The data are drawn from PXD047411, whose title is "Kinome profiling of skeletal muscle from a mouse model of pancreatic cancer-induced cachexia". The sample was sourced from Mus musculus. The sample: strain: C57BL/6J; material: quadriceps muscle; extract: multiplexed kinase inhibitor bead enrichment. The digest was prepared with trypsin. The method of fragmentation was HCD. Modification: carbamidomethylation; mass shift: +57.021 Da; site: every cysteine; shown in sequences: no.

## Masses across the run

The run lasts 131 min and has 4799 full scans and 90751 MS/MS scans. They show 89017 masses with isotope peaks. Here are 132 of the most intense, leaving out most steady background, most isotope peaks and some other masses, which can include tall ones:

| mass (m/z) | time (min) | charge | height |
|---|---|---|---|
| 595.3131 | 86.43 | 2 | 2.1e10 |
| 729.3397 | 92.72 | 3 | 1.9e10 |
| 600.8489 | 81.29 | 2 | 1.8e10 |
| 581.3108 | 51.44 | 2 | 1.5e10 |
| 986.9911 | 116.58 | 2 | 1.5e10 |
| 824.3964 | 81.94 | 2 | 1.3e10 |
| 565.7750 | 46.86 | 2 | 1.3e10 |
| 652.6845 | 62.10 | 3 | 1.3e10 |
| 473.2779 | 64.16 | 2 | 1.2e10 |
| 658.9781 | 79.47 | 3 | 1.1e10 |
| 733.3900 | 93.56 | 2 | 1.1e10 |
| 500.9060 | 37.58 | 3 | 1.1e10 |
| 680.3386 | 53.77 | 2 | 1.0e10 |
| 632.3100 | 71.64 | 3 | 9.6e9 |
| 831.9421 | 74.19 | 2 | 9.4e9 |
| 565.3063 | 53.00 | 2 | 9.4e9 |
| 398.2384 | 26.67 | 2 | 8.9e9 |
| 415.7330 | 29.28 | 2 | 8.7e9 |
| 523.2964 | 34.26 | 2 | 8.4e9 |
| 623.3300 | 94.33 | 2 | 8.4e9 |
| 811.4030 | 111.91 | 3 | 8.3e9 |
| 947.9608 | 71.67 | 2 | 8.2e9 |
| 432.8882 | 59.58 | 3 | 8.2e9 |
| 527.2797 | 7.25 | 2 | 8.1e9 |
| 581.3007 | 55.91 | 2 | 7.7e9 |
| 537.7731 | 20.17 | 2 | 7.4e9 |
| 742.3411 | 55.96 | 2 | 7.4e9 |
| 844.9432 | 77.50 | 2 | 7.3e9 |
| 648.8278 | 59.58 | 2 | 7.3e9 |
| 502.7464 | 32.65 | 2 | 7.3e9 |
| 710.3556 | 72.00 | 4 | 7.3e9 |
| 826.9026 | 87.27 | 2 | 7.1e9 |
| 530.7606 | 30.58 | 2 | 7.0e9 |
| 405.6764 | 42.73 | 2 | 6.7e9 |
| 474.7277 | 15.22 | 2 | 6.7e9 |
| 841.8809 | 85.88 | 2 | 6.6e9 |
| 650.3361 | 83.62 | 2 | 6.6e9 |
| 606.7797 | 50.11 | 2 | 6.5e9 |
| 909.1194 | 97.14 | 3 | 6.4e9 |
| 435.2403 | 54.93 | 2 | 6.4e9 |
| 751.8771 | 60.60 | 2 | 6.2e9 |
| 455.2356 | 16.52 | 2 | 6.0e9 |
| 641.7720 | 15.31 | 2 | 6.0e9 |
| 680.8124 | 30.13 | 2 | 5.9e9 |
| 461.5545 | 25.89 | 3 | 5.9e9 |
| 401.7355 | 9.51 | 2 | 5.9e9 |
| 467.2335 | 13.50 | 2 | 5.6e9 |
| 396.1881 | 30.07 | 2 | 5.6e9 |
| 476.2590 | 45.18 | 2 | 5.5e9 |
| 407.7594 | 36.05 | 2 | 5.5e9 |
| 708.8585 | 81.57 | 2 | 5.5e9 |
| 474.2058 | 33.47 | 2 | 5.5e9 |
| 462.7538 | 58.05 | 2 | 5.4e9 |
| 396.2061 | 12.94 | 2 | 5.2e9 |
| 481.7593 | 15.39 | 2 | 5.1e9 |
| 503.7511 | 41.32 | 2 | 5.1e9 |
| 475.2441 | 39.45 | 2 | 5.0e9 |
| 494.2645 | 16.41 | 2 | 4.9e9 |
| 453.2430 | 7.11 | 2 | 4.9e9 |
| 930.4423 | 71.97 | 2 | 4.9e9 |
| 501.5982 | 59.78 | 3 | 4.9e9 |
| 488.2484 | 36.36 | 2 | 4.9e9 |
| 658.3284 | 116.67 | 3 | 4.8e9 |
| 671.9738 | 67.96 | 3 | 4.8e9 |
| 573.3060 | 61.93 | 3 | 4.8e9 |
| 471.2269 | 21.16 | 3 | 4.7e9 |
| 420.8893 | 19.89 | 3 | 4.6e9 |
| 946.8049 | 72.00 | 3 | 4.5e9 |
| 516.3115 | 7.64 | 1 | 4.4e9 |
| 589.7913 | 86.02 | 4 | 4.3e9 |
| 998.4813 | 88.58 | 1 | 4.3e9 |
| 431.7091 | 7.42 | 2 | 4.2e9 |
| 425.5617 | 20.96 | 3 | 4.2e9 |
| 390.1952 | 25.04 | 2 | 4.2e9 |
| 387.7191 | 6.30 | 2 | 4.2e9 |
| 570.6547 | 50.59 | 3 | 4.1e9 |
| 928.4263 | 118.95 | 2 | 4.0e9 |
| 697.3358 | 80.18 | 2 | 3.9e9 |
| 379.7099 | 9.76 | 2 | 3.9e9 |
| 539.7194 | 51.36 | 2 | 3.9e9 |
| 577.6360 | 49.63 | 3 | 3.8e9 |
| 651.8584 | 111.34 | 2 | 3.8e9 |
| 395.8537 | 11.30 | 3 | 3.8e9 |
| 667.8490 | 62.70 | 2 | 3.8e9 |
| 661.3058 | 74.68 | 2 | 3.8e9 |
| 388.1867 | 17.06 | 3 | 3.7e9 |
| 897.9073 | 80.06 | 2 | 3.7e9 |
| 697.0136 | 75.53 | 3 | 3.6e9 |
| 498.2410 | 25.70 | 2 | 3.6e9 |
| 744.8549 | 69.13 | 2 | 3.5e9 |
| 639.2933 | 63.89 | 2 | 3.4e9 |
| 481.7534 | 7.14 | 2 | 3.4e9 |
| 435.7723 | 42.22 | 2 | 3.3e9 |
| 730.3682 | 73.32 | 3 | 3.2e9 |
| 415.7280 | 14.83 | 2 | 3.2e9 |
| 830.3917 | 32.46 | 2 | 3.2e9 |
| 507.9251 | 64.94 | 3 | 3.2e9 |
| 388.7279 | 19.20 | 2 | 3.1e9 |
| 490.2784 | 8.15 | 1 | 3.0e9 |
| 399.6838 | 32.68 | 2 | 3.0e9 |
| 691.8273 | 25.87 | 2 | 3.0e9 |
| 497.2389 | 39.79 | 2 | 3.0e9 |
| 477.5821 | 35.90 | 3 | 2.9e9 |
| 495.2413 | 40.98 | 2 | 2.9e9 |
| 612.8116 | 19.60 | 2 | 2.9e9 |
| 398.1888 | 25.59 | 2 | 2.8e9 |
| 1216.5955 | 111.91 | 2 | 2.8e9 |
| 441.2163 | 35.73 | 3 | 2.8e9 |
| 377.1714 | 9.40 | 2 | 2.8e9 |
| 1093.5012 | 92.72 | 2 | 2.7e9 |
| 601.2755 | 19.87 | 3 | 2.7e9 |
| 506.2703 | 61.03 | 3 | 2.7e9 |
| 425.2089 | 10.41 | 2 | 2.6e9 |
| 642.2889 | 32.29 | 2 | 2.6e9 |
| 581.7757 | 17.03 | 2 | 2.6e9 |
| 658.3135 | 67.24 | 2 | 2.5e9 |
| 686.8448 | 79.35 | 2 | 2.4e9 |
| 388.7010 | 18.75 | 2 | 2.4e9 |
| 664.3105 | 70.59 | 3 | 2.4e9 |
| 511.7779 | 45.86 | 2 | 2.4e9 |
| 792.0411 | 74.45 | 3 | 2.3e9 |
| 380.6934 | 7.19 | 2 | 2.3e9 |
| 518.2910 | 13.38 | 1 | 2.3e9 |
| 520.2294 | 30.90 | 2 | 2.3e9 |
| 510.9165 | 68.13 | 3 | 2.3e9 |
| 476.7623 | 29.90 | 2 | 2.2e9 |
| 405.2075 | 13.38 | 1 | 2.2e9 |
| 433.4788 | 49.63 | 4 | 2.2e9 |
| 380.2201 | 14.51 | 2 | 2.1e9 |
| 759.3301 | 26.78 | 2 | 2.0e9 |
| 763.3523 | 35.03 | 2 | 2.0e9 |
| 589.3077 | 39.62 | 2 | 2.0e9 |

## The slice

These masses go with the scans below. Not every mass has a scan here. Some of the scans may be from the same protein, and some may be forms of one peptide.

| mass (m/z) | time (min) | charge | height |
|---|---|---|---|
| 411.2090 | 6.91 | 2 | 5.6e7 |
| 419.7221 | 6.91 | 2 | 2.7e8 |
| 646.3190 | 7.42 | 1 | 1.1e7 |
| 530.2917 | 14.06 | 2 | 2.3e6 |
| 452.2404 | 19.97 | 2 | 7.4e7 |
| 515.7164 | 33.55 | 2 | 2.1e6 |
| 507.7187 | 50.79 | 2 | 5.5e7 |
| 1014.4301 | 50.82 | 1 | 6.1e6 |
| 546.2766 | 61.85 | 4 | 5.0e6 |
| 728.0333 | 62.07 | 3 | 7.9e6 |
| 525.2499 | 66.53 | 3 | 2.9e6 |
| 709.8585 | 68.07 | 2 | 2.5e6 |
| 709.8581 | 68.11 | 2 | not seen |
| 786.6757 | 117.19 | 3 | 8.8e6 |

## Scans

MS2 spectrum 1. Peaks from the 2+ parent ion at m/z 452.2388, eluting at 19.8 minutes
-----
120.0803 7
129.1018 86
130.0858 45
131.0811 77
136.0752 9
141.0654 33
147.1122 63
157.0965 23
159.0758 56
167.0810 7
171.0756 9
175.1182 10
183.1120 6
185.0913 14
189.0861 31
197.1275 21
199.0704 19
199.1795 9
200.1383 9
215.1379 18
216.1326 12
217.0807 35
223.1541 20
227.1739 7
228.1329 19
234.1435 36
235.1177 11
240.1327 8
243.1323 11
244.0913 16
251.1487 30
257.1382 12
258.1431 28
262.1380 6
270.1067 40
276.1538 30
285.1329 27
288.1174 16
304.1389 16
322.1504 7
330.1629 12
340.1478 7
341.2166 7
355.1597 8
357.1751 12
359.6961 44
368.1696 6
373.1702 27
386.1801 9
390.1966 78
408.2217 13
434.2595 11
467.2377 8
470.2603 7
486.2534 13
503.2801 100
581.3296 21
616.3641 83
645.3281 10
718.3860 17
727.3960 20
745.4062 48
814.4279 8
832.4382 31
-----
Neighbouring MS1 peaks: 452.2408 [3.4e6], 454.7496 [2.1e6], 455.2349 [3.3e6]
Peak identities: y1 at 147.1122; y2 at 276.1538; y3 at 390.1966; y4 at 503.2801; y5 at 616.3641; y6 at 745.4062; y7 at 832.4382; b2 at 159.0758; b3 at 288.1174; y1-H2O at 129.1018; y1-NH3 at 130.0858; y2-H2O at 258.1431; y3-NH3 at 373.1702; y4-NH3 at 486.2534; y6-H2O at 727.3960; y7-H2O at 814.4279; b2-H2O at 141.0654; b3-H2O at 270.1067; a2 at 131.0811; int. SE-CO at 189.0861; int. SE-H2O at 199.0704; int. IL-CO at 199.1795; int. LN-CO at 200.1383; int. EI-CO at 215.1379; int. SE at 217.0807; int. IL at 227.1739; int. LN at 228.1329; int. EI at 243.1323; int. NE at 244.0913; int. SEI at 330.1629; int. ILN at 341.2166; int. LNE at 357.1751; int. EILN at 470.2603
Proposed peptide: ASEILNEK [99%]
Source protein: Nebulin (Neb, A0A571BF58)

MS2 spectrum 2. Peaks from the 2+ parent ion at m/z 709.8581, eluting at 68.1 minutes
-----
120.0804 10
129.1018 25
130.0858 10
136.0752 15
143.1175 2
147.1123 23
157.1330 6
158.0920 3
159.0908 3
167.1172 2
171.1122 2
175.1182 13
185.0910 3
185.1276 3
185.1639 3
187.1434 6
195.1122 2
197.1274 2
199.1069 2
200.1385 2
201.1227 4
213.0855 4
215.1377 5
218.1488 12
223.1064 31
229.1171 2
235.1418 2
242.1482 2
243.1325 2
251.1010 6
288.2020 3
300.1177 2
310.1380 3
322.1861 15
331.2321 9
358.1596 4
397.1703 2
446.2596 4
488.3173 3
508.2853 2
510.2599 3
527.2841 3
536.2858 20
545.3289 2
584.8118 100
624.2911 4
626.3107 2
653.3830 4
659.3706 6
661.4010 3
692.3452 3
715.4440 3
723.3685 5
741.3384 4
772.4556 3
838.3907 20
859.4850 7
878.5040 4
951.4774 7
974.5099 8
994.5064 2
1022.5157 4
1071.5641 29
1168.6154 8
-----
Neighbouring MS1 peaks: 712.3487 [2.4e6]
Peak identities: y1 at 147.1123; y2 at 218.1488; y3 at 331.2321; y4 at 446.2596; y5 at 545.3289; y6 at 659.3706; y7 at 772.4556; y8 at 859.4850; y9 at 974.5099; y10 at 1071.5641; y10²⁺ at 536.2858; y11 at 1168.6154; y11²⁺ at 584.8118; b2 at 251.1010; y1-H2O at 129.1018; y1-NH3 at 130.0858; y2-H2O at 200.1385; y2-NH3 at 201.1227; y10-H2O²⁺ at 527.2841; a2 at 223.1064; int. LA-CO at 157.1330; int. PP-CO at 167.1172; int. PD-CO at 185.0910; int. LA at 185.1276; int. PP at 195.1122; int. PD at 213.0855; int. DL at 229.1171; int. PDS at 300.1177; int. PPD at 310.1380; int. PPDS at 397.1703; int. PDSINV at 626.3107; immonium Y at 136.0752
Proposed peptide: SYPPDSINVDLAK [99%]
Source protein: Nebulin (Neb, A0A571BF58)

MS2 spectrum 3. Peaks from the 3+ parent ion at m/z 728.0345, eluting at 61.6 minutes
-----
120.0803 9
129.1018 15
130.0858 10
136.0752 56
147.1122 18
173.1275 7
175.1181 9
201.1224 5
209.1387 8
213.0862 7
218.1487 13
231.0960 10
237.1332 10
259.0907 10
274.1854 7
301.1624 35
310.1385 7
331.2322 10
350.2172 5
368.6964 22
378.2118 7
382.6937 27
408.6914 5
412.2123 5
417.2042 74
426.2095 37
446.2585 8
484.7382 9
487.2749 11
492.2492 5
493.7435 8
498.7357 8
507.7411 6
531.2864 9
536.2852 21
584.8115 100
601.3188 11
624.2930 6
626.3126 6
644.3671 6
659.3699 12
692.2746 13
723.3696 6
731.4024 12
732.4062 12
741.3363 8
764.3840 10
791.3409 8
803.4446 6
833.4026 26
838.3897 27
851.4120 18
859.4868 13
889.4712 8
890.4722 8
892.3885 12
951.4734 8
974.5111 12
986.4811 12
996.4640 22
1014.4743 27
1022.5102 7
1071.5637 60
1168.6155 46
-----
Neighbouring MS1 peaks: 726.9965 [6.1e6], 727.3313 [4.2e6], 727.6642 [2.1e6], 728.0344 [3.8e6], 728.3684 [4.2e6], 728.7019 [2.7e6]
Relative to scan 2, the neutral mass is about 763.38 Da heavier. The peaks in common include that scan's y4, y6, y8, y9, y10, y10²⁺, y11 and y11²⁺. Shifted by that mass: scan 2's b2 to 1014.4743 (b8 here).
Peak identities: y1 at 147.1122; y2 at 218.1487; y3 at 331.2322; y4 at 446.2585; y6 at 659.3699; y8 at 859.4868; y9 at 974.5111; y10 at 1071.5637; y10²⁺ at 536.2852; y11 at 1168.6155; y11²⁺ at 584.8115; b2 at 237.1332; b3 at 350.2172; b4 at 487.2749; b5 at 601.3188; b5²⁺ at 301.1624; b6 at 764.3840; b6²⁺ at 382.6937; b7 at 851.4120; b7²⁺ at 426.2095; b8 at 1014.4743; b8²⁺ at 507.7411; y1-H2O at 129.1018; y1-NH3 at 130.0858; y2-NH3 at 201.1224; b7-H2O at 833.4026; b7-H2O²⁺ at 417.2042; b8-H2O at 996.4640; b8-H2O²⁺ at 498.7357; a2 at 209.1387; a8 at 986.4811; int. PD at 213.0862; int. PPD at 310.1385; int. PPDSIN at 624.2930; int. PDSINV at 626.3126; immonium Y at 136.0752
Proposed peptide: HVLHNYSYPPDSINVDLAK [99%]
Source protein: Nebulin (Neb, A0A571BF58)
Likely co-fragmented peptide: EEMLNQHDYESASLQEVR, 3+, precursor 726.66. Ions: y1 at 175.1181; b2 at 259.0907; y2 at 274.1854; y4 at 531.2864; y5 at 644.3671; y6 at 731.4024; y8 at 889.4712

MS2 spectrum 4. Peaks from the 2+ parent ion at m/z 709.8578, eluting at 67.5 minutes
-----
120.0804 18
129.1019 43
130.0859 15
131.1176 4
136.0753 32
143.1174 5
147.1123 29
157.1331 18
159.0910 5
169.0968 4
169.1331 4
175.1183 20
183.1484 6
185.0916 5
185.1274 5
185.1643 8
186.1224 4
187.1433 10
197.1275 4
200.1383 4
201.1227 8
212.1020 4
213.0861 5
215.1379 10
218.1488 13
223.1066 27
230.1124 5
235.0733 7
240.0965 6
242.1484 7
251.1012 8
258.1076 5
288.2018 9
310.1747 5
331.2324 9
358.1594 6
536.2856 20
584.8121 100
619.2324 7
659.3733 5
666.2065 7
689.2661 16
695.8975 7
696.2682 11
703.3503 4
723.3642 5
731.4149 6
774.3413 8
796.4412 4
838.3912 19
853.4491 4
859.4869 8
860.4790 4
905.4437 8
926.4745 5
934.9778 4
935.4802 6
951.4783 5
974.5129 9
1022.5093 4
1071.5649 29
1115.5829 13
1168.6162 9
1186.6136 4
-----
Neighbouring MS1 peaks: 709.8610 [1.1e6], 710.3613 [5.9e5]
Same precursor as scan 2. Recurring here: scan 2's y3, y6, y8, y9, y10, y10²⁺, y11 and y11²⁺.
Peak identities: y1 at 147.1123; y2 at 218.1488; y3 at 331.2324; y6 at 659.3733; y8 at 859.4869; y9 at 974.5129; y10 at 1071.5649; y10²⁺ at 536.2856; y11 at 1168.6162; y11²⁺ at 584.8121; b2 at 251.1012; y1-H2O at 129.1019; y1-NH3 at 130.0859; y2-H2O at 200.1383; y2-NH3 at 201.1227; a2 at 223.1066; int. LA-CO at 157.1331; int. PD-CO at 185.0916; int. LA at 185.1274; int. PD at 213.0861; immonium Y at 136.0753
Proposed peptide: SYPPDSINVDLAK [99%]
Source protein: Nebulin (Neb, A0A571BF58)

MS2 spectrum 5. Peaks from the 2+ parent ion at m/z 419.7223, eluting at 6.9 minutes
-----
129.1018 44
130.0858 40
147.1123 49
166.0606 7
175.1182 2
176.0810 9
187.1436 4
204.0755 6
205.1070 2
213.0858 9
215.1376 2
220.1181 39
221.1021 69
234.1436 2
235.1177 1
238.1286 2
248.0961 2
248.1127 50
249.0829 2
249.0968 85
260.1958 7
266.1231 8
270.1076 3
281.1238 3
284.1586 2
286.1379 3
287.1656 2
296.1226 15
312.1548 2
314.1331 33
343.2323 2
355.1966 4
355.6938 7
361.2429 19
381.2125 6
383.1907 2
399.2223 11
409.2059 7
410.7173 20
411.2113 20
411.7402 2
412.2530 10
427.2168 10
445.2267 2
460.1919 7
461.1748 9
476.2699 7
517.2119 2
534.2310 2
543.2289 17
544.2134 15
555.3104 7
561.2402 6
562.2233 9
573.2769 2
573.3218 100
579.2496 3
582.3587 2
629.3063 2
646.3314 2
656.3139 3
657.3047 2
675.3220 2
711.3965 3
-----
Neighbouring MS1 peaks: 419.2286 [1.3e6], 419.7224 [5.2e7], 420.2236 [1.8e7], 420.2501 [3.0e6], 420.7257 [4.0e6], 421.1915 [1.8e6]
Peak identities: y1 at 147.1123; y2 at 260.1958; y3 at 361.2429; y4 at 476.2699; y5 at 573.3218; y5²⁺ at 287.1656; y6²⁺ at 355.6938; b2 at 266.1231; b5 at 579.2496; y1-H2O at 129.1018; y1-NH3 at 130.0858; y3-H2O at 343.2323; y5-H2O at 555.3104; b2-H2O at 248.1127; b2-NH3 at 249.0968; b4-H2O at 460.1919; b4-NH3 at 461.1748; b5-H2O at 561.2402; b5-NH3 at 562.2233; b5-H2O²⁺ at 281.1238; a2 at 238.1286; p-H2O²⁺ at 410.7173; p-NH3²⁺ at 411.2113; int. TL-CO at 187.1436; int. PD at 213.0858; int. TL at 215.1376; int. HP at 235.1177; int. PDT-H2O at 296.1226; int. PDT at 314.1331; int. PDTL at 427.2168
Proposed peptide: QHPDTLK [50%] or QHPDTIK [50%]
I/L variants: identical fragment masses.
Source protein: Nebulin (Neb, A0A571BF58)

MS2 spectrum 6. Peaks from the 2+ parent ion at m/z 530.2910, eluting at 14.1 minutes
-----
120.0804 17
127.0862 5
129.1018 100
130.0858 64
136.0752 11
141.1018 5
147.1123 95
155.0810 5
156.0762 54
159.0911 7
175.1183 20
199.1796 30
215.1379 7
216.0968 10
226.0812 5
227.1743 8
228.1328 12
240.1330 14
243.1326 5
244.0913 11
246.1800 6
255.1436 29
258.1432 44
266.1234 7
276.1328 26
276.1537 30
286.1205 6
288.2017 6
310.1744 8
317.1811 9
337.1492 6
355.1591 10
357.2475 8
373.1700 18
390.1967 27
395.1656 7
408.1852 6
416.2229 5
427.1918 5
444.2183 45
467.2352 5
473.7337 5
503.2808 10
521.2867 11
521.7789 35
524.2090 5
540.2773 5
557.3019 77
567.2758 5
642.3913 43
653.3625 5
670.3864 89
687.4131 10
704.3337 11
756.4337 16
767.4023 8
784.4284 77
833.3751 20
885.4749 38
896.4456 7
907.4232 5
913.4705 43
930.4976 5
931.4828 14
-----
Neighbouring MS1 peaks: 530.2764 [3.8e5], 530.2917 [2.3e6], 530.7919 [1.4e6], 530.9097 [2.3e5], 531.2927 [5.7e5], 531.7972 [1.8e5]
Relative to scan 1, this peptide measures about 156.10 Da heavier. The peaks in common include scan 1's y1, y2, y3 and y4. Moved by the same mass: that scan's b3 to 444.2183 (b4 here).
Peak identities: y1 at 147.1123; y2 at 276.1537; y3 at 390.1967; y4 at 503.2808; b4 at 444.2183; b5 at 557.3019; b6 at 670.3864; b7 at 784.4284; b8 at 913.4705; y1-H2O at 129.1018; y1-NH3 at 130.0858; y2-H2O at 258.1432; y3-NH3 at 373.1700; b4-NH3 at 427.1918; b5-NH3 at 540.2773; b6-NH3 at 653.3625; b7-NH3 at 767.4023; b8-NH3 at 896.4456; a4 at 416.2229; a6 at 642.3913; a7 at 756.4337; a8 at 885.4749; p-H2O²⁺ at 521.2867; p-NH3²⁺ at 521.7789; int. IL-CO at 199.1796; int. EI-CO at 215.1379; int. NE-CO at 216.0968; int. NE-H2O at 226.0812; int. IL at 227.1743; int. LN at 228.1328; int. EI at 243.1326; int. NE at 244.0913
Proposed peptide: RASEILNEK [99%]
Source protein: Nebulin (Neb, A0A571BF58)

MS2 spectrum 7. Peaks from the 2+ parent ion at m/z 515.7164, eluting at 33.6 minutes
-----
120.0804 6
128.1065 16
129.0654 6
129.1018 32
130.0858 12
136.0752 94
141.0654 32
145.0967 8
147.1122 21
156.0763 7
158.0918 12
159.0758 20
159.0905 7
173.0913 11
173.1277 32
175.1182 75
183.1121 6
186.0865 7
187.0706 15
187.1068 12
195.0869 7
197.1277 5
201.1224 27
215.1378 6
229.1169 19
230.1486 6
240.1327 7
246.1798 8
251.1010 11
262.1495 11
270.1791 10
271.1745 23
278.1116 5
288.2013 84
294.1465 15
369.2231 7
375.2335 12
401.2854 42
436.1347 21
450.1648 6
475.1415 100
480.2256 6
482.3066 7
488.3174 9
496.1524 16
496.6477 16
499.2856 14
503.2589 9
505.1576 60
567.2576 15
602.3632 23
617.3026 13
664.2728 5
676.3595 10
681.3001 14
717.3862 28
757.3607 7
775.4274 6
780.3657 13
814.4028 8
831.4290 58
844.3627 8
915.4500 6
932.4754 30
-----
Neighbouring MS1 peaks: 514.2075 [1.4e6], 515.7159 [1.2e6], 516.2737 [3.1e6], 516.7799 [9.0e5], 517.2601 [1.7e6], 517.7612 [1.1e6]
Peak identities: y1 at 147.1122; y2 at 294.1465; y3 at 480.2256; y4 at 567.2576; y5 at 681.3001; y6 at 844.3627; b2 at 187.0706; y1-H2O at 129.1018; y1-NH3 at 130.0858; y2-CH4SO at 230.1486; y4-CH4SO at 503.2589; y5-CH4SO at 617.3026; y5-NH3 at 664.2728; y6-CH4SO at 780.3657; a2 at 159.0758; immonium Y at 136.0752; immonium W at 159.0905
Proposed peptide: ADYNSWM[Oxidation]K [99%]
Source protein: Nebulin (Neb, A0A571BF58)
Likely co-fragmented peptide: VTNDNLLSR, 2+, precursor 516.27. Ions: y1 at 175.1182; b2 at 201.1224; y2 at 262.1495; y3 at 375.2335; y4 at 488.3174; y5 at 602.3632; y6 at 717.3862; y7 at 831.4290; y8 at 932.4754

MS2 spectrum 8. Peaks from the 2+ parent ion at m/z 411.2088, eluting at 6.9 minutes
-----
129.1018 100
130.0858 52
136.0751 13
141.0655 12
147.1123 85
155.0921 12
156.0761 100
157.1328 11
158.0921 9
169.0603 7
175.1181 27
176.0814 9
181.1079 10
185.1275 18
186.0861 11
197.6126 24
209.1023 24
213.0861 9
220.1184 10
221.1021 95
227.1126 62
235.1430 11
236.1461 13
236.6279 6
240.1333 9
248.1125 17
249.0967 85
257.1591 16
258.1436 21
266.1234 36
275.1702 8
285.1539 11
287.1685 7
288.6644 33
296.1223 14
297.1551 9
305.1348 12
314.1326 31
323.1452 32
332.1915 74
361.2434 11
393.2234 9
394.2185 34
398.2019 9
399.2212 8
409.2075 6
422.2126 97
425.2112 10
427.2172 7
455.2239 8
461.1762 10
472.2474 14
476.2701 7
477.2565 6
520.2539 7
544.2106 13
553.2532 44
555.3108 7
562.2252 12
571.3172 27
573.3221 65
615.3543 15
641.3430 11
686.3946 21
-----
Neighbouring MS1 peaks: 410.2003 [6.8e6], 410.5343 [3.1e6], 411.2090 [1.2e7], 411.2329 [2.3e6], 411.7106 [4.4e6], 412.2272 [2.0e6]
Peak identities: y1 at 147.1123; y3 at 361.2434; y4 at 476.2701; y5 at 573.3221; y5²⁺ at 287.1685; b2 at 249.0967; b4 at 461.1762; b5 at 562.2252; y1-H2O at 129.1018; y1-NH3 at 130.0858; y5-H2O at 555.3108; b5-H2O at 544.2106; a2 at 221.1021; int. PDT-H2O at 296.1223; int. PDT at 314.1326; int. PDTL at 427.2172
Proposed peptide: [Gln->pyro-Glu]-QHPDTLK [50%] or [Gln->pyro-Glu]-QHPDTIK [50%]
I/L variants: identical fragment masses.
Source protein: Nebulin (Neb, A0A571BF58)

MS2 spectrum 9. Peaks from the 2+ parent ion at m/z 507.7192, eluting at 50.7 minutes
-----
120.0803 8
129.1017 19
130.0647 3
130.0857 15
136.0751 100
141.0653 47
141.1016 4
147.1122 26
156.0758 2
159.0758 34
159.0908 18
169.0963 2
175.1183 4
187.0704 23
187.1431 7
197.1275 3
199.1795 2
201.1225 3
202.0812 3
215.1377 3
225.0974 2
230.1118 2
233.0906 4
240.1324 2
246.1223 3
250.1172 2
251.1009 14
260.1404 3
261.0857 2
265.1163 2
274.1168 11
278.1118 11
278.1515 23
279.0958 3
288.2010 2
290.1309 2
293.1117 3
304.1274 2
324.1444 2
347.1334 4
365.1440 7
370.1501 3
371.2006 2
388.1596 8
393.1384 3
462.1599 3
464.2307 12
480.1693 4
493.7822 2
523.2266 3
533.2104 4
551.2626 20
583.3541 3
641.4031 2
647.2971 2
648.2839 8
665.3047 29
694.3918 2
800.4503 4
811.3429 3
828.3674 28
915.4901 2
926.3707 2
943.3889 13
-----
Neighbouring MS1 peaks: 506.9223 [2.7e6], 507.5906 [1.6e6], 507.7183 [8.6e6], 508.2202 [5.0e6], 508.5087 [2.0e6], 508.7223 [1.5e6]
Relative to scan 7, the neutral mass is about 15.99 Da lighter. Shared peaks include that scan's b2 and y1. Shifted by that mass: that scan's y2 to 278.1515, y3 to 464.2307, y4 to 551.2626, y5 to 665.3047, y6 to 828.3674.
Peak identities: y1 at 147.1122; y2 at 278.1515; y3 at 464.2307; y4 at 551.2626; y5 at 665.3047; y6 at 828.3674; y7 at 943.3889; b2 at 187.0704; y1-H2O at 129.1017; y1-NH3 at 130.0857; y2-H2O at 260.1404; y5-H2O at 647.2971; y5-NH3 at 648.2839; y6-NH3 at 811.3429; y7-NH3 at 926.3707; a2 at 159.0758; int. NS at 202.0812; int. SW-CO at 246.1223; int. YN-CO at 250.1172; int. DY-CO at 251.1009; int. SW at 274.1168; int. YN at 278.1118; int. DY at 279.0958; int. YNS-H2O at 347.1334; int. YNS at 365.1440; int. NSW-H2O at 370.1501; int. NSW at 388.1596; int. DYN at 393.1384; int. DYNS at 480.1693; immonium Y at 136.0751; immonium W at 159.0908
Proposed peptide: ADYNSWMK [99%]
Source protein: Nebulin (Neb, A0A571BF58)

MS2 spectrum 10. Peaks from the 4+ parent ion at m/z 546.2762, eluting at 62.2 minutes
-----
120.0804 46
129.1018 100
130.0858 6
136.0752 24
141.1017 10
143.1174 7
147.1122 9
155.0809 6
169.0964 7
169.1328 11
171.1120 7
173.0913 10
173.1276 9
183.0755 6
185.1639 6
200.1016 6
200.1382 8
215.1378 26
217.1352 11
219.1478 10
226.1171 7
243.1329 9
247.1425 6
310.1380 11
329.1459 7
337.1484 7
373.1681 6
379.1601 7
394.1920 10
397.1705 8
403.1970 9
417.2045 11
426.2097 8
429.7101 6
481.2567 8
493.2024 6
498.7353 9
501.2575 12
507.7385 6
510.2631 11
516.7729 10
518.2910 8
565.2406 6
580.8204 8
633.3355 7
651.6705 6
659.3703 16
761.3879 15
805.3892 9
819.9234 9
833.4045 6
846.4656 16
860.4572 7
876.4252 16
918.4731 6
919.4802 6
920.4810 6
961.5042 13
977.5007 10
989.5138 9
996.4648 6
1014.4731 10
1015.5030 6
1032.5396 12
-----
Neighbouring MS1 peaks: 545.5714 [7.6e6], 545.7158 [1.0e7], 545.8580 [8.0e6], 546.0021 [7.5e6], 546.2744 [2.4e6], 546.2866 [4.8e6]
The same neutral mass as scan 3, in a different charge state. Recurring here: that scan's b7²⁺, b8, b8²⁺, y1 and y6.
Peak identities: y1 at 147.1122; y6 at 659.3703; b7²⁺ at 426.2097; b8 at 1014.4731; b8²⁺ at 507.7385; y1-H2O at 129.1018; y1-NH3 at 130.0858; y2-H2O at 200.1382; b7-H2O at 833.4045; b7-H2O²⁺ at 417.2045; b8-H2O at 996.4648; b8-H2O²⁺ at 498.7353; immonium Y at 136.0752
Proposed peptide: HVLHNYSYPPDSINVDLAK [60%]
Source protein: Nebulin (Neb, A0A571BF58), if the peptide is right

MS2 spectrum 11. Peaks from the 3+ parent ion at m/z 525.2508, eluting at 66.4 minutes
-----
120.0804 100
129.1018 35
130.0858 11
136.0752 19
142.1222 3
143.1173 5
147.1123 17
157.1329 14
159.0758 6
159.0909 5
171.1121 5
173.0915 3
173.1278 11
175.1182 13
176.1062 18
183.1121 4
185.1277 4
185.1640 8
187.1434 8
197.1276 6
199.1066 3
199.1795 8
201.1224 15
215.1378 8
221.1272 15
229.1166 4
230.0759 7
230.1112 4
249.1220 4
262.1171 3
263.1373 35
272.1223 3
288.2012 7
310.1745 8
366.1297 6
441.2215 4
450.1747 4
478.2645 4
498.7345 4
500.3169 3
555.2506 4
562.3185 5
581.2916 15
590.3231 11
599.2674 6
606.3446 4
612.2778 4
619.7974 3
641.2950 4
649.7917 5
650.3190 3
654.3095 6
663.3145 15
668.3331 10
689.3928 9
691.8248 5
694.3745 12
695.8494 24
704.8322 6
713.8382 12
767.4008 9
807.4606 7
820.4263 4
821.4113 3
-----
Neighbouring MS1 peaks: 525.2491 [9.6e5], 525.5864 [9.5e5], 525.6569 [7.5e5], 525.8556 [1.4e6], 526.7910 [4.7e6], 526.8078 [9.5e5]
Peak identities: y1 at 147.1123; y5 at 562.3185; y9²⁺ at 498.7345; y11²⁺ at 619.7974; y12²⁺ at 663.3145; y13²⁺ at 713.8382; b2 at 249.1220; y1-H2O at 129.1018; y1-NH3 at 130.0858; y3-NH3²⁺ at 173.0915; y12-H2O²⁺ at 654.3095; y13-H2O²⁺ at 704.8322; a2 at 221.1272; immonium F at 120.0804
Proposed peptide: FTSIEDAPITVQSK with a calcium ion in place of two protons (+37.947 Da); the site is not settled [40%]
Source protein: Nebulin (Neb, A0A571BF58), if the peptide is right

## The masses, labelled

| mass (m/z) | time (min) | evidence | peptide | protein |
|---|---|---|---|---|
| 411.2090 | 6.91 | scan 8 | [Gln->pyro-Glu]-QHPDTLK (I or L uncertain) | Neb |
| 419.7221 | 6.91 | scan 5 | QHPDTLK (I or L uncertain) | Neb |
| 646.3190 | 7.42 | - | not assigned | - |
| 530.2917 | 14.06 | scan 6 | RASEILNEK | Neb |
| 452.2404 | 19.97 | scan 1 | ASEILNEK | Neb |
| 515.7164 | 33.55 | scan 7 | ADYNSWM[Oxidation]K | Neb |
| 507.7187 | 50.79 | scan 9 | ADYNSWMK | Neb |
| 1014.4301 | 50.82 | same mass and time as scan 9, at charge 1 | ADYNSWMK | Neb |
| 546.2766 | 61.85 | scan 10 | HVLHNYSYPPDSINVDLAK (uncertain) | Neb, if the peptide is right |
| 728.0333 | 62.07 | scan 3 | HVLHNYSYPPDSINVDLAK | Neb |
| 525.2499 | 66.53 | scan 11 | FTSIEDAPITVQSK plus a calcium ion in place of two protons (+37.947 Da), site not determined (only a guess) | Neb, if the peptide is right |
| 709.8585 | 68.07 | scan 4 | SYPPDSINVDLAK | Neb |
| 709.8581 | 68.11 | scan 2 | SYPPDSINVDLAK | Neb |
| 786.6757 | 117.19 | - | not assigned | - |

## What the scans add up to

- Scans 1, 2, 3, 4, 5, 6, 7, 8 and 9: 6 peptides of Nebulin (Neb, A0A571BF58). These scans cover residues 914-932, 945-952, 969-977 and 981-987 of its 7523 residues. Scans 10 and 11 may belong here too.